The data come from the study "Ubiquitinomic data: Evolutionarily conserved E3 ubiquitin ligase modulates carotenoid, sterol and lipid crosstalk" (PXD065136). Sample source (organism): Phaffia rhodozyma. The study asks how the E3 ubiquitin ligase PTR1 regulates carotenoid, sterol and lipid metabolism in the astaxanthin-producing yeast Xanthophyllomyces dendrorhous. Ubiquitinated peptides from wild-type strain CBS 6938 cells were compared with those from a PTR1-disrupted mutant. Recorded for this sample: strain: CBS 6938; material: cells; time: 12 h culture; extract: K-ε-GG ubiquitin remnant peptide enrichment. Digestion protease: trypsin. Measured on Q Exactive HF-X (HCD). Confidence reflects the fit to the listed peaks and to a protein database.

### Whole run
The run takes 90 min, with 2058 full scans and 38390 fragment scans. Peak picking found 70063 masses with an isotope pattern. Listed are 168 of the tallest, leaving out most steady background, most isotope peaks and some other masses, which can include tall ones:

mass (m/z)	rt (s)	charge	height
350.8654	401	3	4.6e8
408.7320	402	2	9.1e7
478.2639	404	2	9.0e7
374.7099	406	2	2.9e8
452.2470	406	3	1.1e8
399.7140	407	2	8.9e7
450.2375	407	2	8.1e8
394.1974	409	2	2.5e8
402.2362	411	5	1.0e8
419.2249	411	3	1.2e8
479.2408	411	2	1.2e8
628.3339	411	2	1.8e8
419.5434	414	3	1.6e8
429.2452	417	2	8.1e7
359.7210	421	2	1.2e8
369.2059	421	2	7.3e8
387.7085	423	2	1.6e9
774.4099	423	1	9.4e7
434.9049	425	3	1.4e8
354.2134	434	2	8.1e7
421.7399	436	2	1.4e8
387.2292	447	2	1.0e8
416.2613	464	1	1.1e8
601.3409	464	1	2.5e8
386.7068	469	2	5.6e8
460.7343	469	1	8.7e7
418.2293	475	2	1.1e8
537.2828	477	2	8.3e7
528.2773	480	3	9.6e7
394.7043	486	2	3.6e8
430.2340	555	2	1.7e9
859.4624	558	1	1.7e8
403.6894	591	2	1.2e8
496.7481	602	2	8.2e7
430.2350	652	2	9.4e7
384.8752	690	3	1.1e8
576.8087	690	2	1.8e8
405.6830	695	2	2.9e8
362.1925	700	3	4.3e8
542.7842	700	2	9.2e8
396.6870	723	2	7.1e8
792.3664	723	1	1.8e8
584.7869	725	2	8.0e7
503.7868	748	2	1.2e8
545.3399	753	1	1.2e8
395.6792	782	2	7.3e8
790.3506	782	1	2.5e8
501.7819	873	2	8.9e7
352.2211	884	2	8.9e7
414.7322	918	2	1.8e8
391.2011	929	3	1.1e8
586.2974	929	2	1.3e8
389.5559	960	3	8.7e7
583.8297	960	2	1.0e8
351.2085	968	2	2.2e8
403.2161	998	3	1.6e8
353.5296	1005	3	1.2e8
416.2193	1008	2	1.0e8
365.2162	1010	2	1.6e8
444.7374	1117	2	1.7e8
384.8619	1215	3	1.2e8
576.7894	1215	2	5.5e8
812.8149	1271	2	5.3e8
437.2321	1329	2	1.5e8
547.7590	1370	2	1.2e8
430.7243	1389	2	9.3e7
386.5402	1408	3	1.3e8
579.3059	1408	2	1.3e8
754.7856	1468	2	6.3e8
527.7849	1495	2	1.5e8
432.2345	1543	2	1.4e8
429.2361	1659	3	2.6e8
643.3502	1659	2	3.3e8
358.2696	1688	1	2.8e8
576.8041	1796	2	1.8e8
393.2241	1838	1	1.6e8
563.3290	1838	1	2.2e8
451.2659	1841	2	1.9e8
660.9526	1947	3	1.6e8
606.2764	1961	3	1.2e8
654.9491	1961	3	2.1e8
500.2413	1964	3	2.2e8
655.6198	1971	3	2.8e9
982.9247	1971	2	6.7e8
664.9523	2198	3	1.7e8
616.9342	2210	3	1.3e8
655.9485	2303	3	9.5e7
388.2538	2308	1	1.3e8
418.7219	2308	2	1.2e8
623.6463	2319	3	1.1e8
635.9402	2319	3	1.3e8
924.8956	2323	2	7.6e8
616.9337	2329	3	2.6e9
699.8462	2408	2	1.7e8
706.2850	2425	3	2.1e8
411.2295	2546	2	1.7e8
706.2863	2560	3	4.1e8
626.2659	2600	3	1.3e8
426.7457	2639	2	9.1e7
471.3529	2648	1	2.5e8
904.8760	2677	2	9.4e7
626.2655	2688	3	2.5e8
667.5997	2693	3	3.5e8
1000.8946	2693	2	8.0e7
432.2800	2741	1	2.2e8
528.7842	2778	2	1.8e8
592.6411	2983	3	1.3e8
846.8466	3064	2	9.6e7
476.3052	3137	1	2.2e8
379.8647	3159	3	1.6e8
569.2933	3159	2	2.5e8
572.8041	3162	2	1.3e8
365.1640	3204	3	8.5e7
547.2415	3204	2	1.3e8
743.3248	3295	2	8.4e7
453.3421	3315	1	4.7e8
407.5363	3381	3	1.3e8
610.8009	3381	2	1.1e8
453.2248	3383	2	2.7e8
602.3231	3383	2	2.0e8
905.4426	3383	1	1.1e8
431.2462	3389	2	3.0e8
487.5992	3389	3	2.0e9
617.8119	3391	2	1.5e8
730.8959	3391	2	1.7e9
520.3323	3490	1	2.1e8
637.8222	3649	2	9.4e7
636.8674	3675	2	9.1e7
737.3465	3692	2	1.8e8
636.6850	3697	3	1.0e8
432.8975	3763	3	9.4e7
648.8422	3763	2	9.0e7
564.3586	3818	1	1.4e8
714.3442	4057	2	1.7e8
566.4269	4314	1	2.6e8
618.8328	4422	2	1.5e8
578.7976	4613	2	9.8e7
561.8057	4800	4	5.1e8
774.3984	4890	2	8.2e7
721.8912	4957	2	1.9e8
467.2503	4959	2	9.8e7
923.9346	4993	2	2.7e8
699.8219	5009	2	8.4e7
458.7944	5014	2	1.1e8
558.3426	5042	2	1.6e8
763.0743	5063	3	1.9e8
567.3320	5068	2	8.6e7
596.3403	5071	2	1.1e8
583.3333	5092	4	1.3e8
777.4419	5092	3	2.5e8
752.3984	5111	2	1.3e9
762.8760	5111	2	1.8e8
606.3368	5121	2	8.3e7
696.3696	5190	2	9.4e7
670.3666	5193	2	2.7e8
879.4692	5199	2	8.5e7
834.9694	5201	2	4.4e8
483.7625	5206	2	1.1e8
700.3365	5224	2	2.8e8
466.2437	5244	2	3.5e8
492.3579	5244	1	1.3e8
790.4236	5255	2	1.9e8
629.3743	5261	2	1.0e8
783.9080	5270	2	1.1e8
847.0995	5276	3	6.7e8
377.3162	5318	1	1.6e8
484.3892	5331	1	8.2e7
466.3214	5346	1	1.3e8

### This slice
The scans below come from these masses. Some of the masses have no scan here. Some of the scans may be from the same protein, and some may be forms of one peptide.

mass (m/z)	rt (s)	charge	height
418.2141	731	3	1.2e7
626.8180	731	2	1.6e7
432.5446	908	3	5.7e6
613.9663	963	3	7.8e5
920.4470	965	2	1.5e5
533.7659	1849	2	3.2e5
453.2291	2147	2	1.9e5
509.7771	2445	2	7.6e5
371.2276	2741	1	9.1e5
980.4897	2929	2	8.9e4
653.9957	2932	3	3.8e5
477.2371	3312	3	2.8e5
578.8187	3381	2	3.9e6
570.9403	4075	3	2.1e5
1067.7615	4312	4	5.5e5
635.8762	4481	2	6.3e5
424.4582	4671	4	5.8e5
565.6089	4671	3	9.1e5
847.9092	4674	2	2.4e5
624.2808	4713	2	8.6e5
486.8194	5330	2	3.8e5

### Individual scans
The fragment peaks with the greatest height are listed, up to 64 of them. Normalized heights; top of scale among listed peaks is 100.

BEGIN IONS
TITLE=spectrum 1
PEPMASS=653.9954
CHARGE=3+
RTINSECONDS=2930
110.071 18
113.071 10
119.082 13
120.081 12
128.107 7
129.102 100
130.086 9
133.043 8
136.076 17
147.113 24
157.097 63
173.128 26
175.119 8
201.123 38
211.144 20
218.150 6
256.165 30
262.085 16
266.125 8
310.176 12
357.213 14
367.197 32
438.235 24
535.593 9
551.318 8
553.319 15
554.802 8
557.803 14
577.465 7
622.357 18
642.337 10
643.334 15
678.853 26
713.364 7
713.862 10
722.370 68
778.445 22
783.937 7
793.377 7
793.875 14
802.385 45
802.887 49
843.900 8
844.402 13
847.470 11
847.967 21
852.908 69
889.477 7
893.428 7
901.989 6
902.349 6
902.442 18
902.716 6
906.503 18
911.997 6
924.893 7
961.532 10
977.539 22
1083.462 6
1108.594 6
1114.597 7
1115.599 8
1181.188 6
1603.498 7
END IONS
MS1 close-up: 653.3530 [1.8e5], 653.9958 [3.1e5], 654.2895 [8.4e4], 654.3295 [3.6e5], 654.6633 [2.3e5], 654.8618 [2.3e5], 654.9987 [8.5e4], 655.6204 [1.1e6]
Candidate: GVVTC[Carbamidomethyl]SAGNHAQGVALAGYK (0.99)
Ions assigned: 110.071 (Imm-H), 129.102 (a2), 130.086 (y1-NH3), 133.043 (Imm-C(cam)), 136.076 (Imm-Y), 147.113 (y1), 157.097 (b2), 173.128 (int(VT-CO)), 201.123 (int(VT)), 256.165 (b3), 262.085 (int(TC[Carbamidomethyl])), 310.176 (y2), 357.213 (b4), 367.197 (y3), 438.235 (y4), 551.318 (y5), 557.803 (y11 2+), 622.357 (y6), 643.334 (y13 2+), 678.853 (y14 2+), 713.364 (y15-H2O 2+), 713.862 (y15-NH3 2+), 722.370 (y15 2+), 778.445 (y8), 793.377 (y16-H2O 2+), 793.875 (y16-NH3 2+), 802.385 (y16 2+), 802.887 (y16 2+ M+1), 843.900 (y17-H2O 2+), 844.402 (y17-NH3 2+), 852.908 (y17 2+), 889.477 (y9-NH3), 902.442 (y18 2+), 906.503 (y9), 977.539 (y10), 1114.597 (y11), 1115.599 (y11 M+1)

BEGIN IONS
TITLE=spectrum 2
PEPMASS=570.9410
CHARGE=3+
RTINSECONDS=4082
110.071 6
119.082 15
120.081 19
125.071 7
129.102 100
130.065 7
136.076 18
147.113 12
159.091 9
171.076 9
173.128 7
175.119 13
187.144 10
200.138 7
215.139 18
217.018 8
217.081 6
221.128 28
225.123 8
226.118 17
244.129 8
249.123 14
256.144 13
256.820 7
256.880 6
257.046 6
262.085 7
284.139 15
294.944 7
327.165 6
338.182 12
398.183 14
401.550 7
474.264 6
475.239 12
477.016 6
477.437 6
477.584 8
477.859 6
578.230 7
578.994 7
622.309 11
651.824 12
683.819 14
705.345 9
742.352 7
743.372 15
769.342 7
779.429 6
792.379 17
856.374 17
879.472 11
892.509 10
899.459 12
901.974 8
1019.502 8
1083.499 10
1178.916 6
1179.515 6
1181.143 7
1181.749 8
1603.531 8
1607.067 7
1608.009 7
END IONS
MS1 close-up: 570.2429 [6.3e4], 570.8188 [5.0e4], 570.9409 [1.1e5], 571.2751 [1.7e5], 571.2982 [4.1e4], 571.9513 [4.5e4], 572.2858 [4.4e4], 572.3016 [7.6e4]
Candidate: TDKPWNISM[Oxidation]FHYR (0.99)
Ions assigned: 110.071 (Imm-H), 120.081 (Imm-F), 136.076 (Imm-Y), 159.091 (Imm-W), 175.119 (y1), 217.081 (b2), 327.165 (b3-H2O), 338.182 (y2), 398.183 (int(PWN)), 475.239 (y3), 622.309 (y4), 651.824 (y10-CH4SO 2+), 683.819 (y10 2+), 705.345 (y5-CH4SO), 742.352 (b6), 769.342 (y5), 792.379 (y6-CH4SO), 856.374 (y6), 1019.502 (y8-CH4SO), 1083.499 (y8)

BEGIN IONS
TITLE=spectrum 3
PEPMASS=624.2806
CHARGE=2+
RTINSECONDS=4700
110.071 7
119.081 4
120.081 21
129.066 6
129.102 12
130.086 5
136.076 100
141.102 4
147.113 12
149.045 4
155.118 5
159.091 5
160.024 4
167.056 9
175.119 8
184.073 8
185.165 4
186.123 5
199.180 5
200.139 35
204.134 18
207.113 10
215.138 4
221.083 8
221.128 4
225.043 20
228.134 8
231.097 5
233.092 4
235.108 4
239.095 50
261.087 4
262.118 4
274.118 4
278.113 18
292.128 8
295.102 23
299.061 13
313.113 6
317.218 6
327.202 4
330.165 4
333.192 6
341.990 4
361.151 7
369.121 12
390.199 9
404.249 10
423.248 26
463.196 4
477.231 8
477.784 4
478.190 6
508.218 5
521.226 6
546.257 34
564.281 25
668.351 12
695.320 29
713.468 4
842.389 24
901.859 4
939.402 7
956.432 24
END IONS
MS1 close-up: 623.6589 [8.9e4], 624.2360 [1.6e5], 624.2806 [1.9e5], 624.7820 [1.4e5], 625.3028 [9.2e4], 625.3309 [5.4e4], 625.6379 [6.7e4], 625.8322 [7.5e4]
Candidate: GAYNFMC[Carbamidomethyl]SLGK (0.99)
Ions assigned: 120.081 (Imm-F), 129.066 (b2), 129.102 (y1-H2O), 130.086 (y1-NH3), 136.076 (Imm-Y), 147.113 (y1), 186.123 (y2-H2O), 204.134 (y2), 274.118 (b3-H2O), 292.128 (b3), 317.218 (y3), 361.151 (int(C[Carbamidomethyl]SL)), 404.249 (y4), 564.281 (y5), 695.320 (y6), 842.389 (y7), 939.402 (y8-NH3), 956.432 (y8)

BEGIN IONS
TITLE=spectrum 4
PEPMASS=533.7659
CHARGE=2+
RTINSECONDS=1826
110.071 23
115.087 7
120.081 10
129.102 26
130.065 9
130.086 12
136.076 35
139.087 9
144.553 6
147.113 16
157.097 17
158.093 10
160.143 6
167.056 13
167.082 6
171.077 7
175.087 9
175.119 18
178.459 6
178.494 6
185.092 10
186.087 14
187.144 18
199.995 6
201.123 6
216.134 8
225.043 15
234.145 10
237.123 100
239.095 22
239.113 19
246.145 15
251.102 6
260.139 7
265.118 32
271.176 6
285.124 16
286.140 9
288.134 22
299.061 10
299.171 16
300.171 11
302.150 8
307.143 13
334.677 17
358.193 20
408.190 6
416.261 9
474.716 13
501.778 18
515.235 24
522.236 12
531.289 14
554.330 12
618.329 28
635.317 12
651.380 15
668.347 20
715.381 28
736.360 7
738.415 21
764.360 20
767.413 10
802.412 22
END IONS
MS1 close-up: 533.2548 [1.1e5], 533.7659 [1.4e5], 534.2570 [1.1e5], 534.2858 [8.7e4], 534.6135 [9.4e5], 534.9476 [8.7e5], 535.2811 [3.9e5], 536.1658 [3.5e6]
Candidate: TYSPPLNM[Oxidation]K (0.99)
Ions assigned: 129.102 (y1-H2O), 130.086 (y1-NH3), 136.076 (Imm-Y), 147.113 (y1), 237.123 (a2), 265.118 (b2), 358.193 (y6 2+), 408.190 (y3), 554.330 (y5-CH4SO), 618.329 (y5), 651.380 (y6-CH4SO), 715.381 (y6), 738.415 (y7-CH4SO), 802.412 (y7)

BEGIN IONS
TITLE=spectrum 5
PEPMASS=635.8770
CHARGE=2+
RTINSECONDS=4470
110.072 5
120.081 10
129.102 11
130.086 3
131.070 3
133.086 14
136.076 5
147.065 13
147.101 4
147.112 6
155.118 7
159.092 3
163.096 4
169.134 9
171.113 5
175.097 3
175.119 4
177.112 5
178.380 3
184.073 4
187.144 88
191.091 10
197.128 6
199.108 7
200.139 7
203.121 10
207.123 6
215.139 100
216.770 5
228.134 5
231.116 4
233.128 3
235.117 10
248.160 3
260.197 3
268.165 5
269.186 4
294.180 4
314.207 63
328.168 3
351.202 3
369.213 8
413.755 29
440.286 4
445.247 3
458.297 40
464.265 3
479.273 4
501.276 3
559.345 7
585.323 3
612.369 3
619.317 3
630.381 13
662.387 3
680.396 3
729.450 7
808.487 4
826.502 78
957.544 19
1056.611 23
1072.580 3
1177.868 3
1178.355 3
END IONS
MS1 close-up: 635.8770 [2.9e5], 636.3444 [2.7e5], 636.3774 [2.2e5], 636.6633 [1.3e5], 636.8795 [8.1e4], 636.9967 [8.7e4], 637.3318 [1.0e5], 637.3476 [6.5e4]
Candidate: TIVMPVATPTIK (0.99)
Ions assigned: 129.102 (y1-H2O), 130.086 (y1-NH3), 147.112 (y1), 171.113 (int(VA)), 187.144 (a2), 197.128 (b2-H2O), 199.108 (int(TP)), 203.121 (int(VM-CO)), 215.139 (b2), 231.116 (int(VM)), 260.197 (y2), 268.165 (int(PVA)), 314.207 (b3), 328.168 (int(VMP)), 369.213 (int(PVAT)), 413.755 (y8 2+), 440.286 (y4-H2O), 445.247 (b4), 458.297 (y4), 479.273 (y9 2+), 559.345 (y5), 612.369 (y6-H2O), 630.381 (y6), 729.450 (y7), 808.487 (y8-H2O), 826.502 (y8), 957.544 (y9), 1056.611 (y10)

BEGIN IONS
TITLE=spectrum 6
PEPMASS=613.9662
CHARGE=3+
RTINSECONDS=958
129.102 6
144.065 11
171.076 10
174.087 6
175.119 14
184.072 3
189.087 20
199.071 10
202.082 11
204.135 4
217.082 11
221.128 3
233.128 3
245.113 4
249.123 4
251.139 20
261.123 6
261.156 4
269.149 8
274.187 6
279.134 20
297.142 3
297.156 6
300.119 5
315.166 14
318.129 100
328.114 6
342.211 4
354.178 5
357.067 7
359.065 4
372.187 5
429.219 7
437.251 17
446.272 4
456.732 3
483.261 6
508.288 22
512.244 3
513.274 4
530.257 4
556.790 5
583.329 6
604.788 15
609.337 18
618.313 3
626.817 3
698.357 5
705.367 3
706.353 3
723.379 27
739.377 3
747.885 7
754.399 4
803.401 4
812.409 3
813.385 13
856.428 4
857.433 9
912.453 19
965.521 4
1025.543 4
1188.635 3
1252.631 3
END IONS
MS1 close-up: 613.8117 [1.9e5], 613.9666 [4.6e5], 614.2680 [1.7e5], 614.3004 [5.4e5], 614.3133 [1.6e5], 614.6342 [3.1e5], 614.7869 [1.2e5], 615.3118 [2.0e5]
Candidate: DTEK[GG]GTEK[GG]NTAYVR (0.90)
Ions assigned: 175.119 (y1), 189.087 (a2), 199.071 (b2-H2O), 217.082 (b2), 274.187 (y2), 318.129 (a3), 328.114 (b3-H2O), 354.178 (int(EK[GG]-H2O)), 372.187 (int(EK[GG])), 437.251 (y3), 483.261 (y7 2+), 508.288 (y4), 530.257 (int(TEK[GG]G)), 609.337 (y5), 626.817 (y10 2+), 705.367 (y6-H2O), 706.353 (y6-NH3), 723.379 (y6), 739.377 (y11-NH3 2+), 747.885 (y11 2+), 803.401 (y12-H2O 2+), 812.409 (y12 2+), 965.521 (y7), 1252.631 (y10)

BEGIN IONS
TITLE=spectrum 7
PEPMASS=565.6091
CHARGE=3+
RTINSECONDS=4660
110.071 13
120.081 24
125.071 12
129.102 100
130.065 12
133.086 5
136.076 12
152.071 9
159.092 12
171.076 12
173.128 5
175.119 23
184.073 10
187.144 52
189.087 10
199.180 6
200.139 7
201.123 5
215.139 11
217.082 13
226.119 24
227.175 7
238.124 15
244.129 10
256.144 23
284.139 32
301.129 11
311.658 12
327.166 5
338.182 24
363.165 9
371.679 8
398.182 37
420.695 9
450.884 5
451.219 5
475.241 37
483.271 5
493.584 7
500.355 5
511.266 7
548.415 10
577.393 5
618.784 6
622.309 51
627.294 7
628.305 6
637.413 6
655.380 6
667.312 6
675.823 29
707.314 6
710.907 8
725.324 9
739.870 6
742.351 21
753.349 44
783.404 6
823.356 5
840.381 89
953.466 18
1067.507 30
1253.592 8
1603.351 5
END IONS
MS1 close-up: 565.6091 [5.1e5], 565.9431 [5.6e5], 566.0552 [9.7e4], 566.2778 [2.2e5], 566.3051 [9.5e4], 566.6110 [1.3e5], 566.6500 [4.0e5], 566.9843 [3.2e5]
Compared with scan 2, the neutral mass is about 16.00 Da lighter. The peaks in common include that scan's b2, b6, y1, y2, y3 and y4. Moved by the same mass, divided by the ion's charge: scan 2's y5 to 753.349, y6 to 840.381, y8 to 1067.507, y10 2+ to 675.823.
Candidate: TDKPWNISMFHYR (0.99)
Ions assigned: 110.071 (Imm-H), 120.081 (Imm-F), 136.076 (Imm-Y), 159.092 (Imm-W), 173.128 (int(IS-CO)), 175.119 (y1), 189.087 (a2), 201.123 (int(IS)), 217.082 (b2), 238.124 (y3 2+), 244.129 (int(DK)), 256.144 (int(PW-CO)), 284.139 (int(PW)), 301.129 (int(WN)), 311.658 (y4 2+), 327.166 (b3-H2O), 338.182 (y2), 363.165 (b6-NH3 2+), 371.679 (b6 2+), 398.182 (int(PWN)), 420.695 (y6 2+), 450.884 (y10 3+), 451.219 (y10 3+ M+1), 475.241 (y3), 493.584 (y11 3+), 511.266 (int(PWNI)), 618.784 (y9-NH3 2+), 622.309 (y4), 627.294 (y9 2+), 628.305 (b5), 667.312 (y10-NH3 2+), 675.823 (y10 2+), 725.324 (b6-NH3), 739.870 (y11 2+), 742.351 (b6), 753.349 (y5), 823.356 (y6-NH3), 840.381 (y6), 953.466 (y7), 1067.507 (y8), 1253.592 (y9)

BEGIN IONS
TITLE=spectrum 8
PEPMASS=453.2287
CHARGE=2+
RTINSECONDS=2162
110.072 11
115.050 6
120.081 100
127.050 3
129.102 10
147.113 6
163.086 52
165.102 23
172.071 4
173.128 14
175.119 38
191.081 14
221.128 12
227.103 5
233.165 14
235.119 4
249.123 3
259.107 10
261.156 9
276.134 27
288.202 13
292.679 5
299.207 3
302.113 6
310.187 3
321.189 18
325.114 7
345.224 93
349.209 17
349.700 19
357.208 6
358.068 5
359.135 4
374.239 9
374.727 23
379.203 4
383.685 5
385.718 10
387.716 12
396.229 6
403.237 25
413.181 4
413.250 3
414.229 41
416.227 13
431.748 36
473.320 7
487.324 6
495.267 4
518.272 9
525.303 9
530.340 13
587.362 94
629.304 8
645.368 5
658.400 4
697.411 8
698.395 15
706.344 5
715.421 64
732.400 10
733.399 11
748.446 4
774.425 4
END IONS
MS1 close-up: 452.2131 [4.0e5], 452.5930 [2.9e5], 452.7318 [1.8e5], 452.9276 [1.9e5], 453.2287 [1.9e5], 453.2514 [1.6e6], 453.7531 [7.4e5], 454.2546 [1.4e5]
Candidate: not identified

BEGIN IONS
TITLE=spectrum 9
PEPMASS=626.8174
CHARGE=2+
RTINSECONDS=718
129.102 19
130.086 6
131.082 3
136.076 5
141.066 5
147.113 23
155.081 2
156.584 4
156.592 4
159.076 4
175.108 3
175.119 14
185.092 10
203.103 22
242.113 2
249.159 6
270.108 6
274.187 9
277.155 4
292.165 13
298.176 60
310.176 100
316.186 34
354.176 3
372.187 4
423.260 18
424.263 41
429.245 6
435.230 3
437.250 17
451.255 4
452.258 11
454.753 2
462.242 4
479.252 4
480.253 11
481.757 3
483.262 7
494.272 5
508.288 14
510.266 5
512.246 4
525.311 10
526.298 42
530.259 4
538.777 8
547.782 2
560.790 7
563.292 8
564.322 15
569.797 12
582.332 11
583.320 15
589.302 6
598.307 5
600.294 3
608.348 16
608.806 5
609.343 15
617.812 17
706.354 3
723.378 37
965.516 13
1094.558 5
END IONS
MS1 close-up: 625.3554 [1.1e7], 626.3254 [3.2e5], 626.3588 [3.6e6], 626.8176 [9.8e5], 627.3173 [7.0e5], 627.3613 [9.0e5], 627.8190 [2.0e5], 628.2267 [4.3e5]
Against scan 6, the neutral mass is about 587.26 Da lighter. Shared peaks include that scan's y1, y2, y3, y4, y6, y7 and y7 2+.
Candidate: GTEK[GG]NTAYVR (0.99)
Ions assigned: 131.082 (a2), 136.076 (Imm-Y), 141.066 (b2-H2O), 159.076 (b2), 175.119 (y1), 270.108 (b3-H2O), 274.187 (y2), 437.250 (y3), 483.262 (y7 2+), 508.288 (y4), 512.246 (b4-H2O), 530.259 (b4), 538.777 (y8-H2O 2+), 547.782 (y8 2+), 589.302 (y9-H2O 2+), 598.307 (y9 2+), 617.812 (prec-H2O 2+), 706.354 (y6-NH3), 723.378 (y6), 965.516 (y7), 1094.558 (y8)

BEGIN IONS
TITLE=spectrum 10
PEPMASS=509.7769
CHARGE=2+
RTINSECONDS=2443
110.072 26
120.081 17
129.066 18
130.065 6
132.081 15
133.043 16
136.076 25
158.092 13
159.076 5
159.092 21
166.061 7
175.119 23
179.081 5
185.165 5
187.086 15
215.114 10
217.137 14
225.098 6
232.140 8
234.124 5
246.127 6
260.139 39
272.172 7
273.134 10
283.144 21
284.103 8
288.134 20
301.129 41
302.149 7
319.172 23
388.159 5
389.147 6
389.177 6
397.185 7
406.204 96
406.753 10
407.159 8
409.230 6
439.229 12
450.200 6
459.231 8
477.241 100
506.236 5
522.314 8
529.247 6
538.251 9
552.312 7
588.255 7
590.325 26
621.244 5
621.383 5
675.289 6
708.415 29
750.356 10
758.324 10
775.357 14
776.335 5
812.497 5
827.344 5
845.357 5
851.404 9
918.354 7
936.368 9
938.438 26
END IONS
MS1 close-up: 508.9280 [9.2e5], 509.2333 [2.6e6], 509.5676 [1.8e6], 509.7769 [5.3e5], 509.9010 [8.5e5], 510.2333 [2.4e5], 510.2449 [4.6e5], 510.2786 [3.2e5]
Candidate: FYSVIHPR (0.99)
Ions assigned: 110.072 (Imm-H), 120.081 (Imm-F), 136.076 (Imm-Y), 158.092 (y1-NH3), 175.119 (y1), 272.172 (y2), 283.144 (a2), 409.230 (y3), 522.314 (y4), 621.383 (y5), 708.415 (y6)
Likely interfering peptide: TWYHSTC[Carbamidomethyl]LASSGR, 3+, precursor 509.23. Ions: 232.140 (y2), 288.134 (b2), 319.172 (y3), 406.204 (y4), 477.241 (y5), 588.255 (b4), 590.325 (y6), 675.289 (b5), 750.356 (y7), 776.335 (b6), 851.404 (y8), 936.368 (b7), 938.438 (y9)

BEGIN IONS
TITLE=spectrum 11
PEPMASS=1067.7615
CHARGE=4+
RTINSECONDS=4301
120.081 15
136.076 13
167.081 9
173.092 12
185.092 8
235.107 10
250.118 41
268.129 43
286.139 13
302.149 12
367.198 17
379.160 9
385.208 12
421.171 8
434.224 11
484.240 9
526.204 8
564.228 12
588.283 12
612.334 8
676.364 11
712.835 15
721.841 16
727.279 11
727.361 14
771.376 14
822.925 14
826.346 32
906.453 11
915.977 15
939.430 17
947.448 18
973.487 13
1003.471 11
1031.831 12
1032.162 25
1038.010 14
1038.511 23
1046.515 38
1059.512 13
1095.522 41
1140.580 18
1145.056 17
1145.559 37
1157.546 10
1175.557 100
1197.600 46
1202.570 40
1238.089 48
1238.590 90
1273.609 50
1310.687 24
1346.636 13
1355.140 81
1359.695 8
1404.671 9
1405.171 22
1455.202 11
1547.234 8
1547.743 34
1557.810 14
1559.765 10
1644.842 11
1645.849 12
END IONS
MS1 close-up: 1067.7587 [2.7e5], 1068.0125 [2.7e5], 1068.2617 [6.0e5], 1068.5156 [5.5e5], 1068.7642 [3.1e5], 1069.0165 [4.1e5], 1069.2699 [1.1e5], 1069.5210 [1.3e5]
Candidate: ATFEDKPSAVEPSTVYAADVDEDSVSPTPLKDTEK[GG]GTEK (0.98)
Ions assigned: 120.081 (Imm-F), 136.076 (Imm-Y), 167.081 (int(PS-H2O)), 173.092 (b2), 185.092 (int(PS)), 235.107 (int(YA)), 268.129 (int(PST-H2O)), 286.139 (int(PST)), 302.149 (b3-H2O), 385.208 (int(PSTV)), 421.171 (int(YAAD)), 434.224 (y4), 484.240 (int(PSAVE)), 564.228 (b5), 588.283 (b11 2+), 676.364 (y5), 721.841 (b14-H2O 2+), 822.925 (y14 2+), 906.453 (y7), 915.977 (y16 2+), 947.448 (b9), 973.487 (y17 2+), 1003.471 (y8-H2O), 1031.831 (y28 3+), 1032.162 (y28 3+ M+1), 1038.010 (y18 2+), 1038.511 (y18 2+ M+1), 1046.515 (b10), 1095.522 (y19 2+), 1145.056 (y20 2+), 1145.559 (y20 2+ M+1), 1157.546 (b11-H2O), 1175.557 (b11), 1202.570 (y21 2+), 1238.089 (y22 2+), 1238.590 (y22 2+ M+1), 1273.609 (y23 2+), 1346.636 (y24-NH3 2+), 1355.140 (y24 2+), 1404.671 (y25 2+), 1405.171 (y25 2+ M+1), 1455.202 (y26 2+), 1547.234 (y28 2+), 1557.810 (y13), 1559.765 (b15), 1644.842 (y14), 1645.849 (y14 M+1)

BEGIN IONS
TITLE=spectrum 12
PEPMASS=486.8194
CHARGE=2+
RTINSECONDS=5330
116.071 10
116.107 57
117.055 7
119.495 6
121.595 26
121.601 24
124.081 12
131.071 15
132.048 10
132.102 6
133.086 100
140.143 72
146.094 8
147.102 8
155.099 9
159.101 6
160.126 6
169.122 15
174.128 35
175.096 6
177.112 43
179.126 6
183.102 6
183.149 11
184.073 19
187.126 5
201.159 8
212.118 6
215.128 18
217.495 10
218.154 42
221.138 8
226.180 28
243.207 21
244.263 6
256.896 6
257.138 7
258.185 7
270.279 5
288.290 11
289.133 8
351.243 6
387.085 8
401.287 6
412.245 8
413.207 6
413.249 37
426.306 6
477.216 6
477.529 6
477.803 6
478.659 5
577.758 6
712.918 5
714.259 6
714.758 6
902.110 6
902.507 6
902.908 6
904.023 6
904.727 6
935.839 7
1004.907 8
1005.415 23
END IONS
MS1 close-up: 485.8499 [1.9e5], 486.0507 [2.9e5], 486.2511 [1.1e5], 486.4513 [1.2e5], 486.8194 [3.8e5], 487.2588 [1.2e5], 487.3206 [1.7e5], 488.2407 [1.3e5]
Candidate: none found

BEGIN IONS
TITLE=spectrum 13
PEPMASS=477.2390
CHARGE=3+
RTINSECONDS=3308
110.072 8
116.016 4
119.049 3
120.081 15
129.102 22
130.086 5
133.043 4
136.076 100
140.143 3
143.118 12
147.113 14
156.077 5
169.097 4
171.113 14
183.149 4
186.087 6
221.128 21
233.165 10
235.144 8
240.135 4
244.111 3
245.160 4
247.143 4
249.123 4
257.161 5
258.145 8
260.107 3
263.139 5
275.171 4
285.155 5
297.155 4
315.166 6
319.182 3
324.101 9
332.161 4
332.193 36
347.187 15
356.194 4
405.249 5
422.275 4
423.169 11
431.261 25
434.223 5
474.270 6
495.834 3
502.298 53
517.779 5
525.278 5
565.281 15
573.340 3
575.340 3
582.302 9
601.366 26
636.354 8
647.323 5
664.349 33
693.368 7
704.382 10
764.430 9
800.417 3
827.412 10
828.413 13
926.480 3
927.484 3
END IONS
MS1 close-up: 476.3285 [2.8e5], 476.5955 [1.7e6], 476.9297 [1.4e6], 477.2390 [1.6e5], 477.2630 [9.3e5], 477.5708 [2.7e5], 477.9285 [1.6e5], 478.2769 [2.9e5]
Candidate: no reliable match
Some peaks fit a peptide that may have been co-isolated: KLYC[Carbamidomethyl]VYVAVGQK, 3+, precursor 476.60. Ions: 147.113 (y1), 275.171 (y2), 332.193 (y3), 405.249 (b3), 431.261 (y4), 502.298 (y5), 565.281 (b4), 601.366 (y6), 664.349 (b5), 764.430 (y7), 827.412 (b6), 926.480 (b7)

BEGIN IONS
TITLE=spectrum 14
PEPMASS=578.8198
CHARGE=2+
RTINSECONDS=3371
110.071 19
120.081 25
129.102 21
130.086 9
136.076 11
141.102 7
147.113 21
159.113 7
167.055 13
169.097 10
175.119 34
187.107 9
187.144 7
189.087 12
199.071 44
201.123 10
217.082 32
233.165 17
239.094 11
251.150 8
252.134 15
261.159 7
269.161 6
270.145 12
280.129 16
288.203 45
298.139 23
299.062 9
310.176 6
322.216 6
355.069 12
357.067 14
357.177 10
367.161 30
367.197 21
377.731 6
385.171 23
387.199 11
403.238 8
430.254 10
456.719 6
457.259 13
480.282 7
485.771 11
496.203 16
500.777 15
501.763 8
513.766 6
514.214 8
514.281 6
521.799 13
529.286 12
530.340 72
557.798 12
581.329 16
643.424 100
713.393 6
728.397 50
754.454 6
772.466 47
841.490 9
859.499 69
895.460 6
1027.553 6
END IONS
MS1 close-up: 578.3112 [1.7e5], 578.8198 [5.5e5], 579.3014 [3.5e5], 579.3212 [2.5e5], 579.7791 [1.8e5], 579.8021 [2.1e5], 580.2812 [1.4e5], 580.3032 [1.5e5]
Candidate: [Gln->pyro-Glu]-QSVSELK[GG]LR (0.99)
Ions assigned: 159.113 (int(SV-CO)), 169.097 (int(SV-H2O)), 175.119 (y1), 187.107 (int(SV)), 189.087 (int(SE-CO)), 199.071 (b2), 217.082 (int(SE)), 270.145 (a3), 280.129 (b3-H2O), 288.203 (y2), 298.139 (b3), 322.216 (y4 2+), 357.177 (a4), 367.161 (b4-H2O), 377.731 (y5-H2O 2+), 385.171 (b4), 430.254 (y6 2+), 496.203 (b5-H2O), 514.214 (b5), 530.340 (y3), 643.424 (y4), 754.454 (y5-H2O), 772.466 (y5), 841.490 (y6-H2O), 859.499 (y6)

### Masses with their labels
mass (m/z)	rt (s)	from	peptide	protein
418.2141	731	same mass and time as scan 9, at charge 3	GTEK[GG]NTAYVR	Amino acid transporters (A0A0F7SXP9)
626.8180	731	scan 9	GTEK[GG]NTAYVR	Amino acid transporters (A0A0F7SXP9)
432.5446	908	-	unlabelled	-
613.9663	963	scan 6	DTEK[GG]GTEK[GG]NTAYVR	Amino acid transporters (A0A0F7SXP9)
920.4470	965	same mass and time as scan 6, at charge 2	DTEK[GG]GTEK[GG]NTAYVR	Amino acid transporters (A0A0F7SXP9)
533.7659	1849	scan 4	TYSPPLNM[Oxidation]K	Threonine dehydratase (A0A0F7SN58)
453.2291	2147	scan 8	unlabelled	-
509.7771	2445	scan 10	FYSVIHPR	Threonine dehydratase (A0A0F7SN58)
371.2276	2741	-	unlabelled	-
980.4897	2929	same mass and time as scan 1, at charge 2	GVVTC[Carbamidomethyl]SAGNHAQGVALAGYK	Threonine dehydratase (A0A0F7SN58)
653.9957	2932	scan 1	GVVTC[Carbamidomethyl]SAGNHAQGVALAGYK	Threonine dehydratase (A0A0F7SN58)
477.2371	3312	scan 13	unlabelled	-
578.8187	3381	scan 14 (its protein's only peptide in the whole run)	[Gln->pyro-Glu]-QSVSELK[GG]LR	Guanine nucleotide-binding protein subunit gamma (A0A0F7SR15) (rests on one peptide)
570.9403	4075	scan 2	TDKPWNISM[Oxidation]FHYR	Threonine dehydratase (A0A0F7SN58)
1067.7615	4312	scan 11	ATFEDKPSAVEPSTVYAADVDEDSVSPTPLKDTEK[GG]GTEK	Amino acid transporters (A0A0F7SXP9)
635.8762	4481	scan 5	TIVMPVATPTIK	Threonine dehydratase (A0A0F7SN58)
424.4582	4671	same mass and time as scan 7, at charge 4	TDKPWNISMFHYR	Threonine dehydratase (A0A0F7SN58)
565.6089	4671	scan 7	TDKPWNISMFHYR	Threonine dehydratase (A0A0F7SN58)
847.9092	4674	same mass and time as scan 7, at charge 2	TDKPWNISMFHYR	Threonine dehydratase (A0A0F7SN58)
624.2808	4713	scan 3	GAYNFMC[Carbamidomethyl]SLGK	Threonine dehydratase (A0A0F7SN58)
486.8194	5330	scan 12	unlabelled	-

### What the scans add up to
- Scans 1, 2, 3, 4, 5, 7 and 10: 6 peptides of Threonine dehydratase (A0A0F7SN58, Phaffia rhodozyma). These scans cover residues 66-74, 109-119, 125-144, 150-161, 405-412 and 522-534 of its 583 residues.
- Scans 6, 9 and 11: 3 peptides of Amino acid transporters (A0A0F7SXP9, Phaffia rhodozyma). These scans cover residues 4-48 of its 495 residues.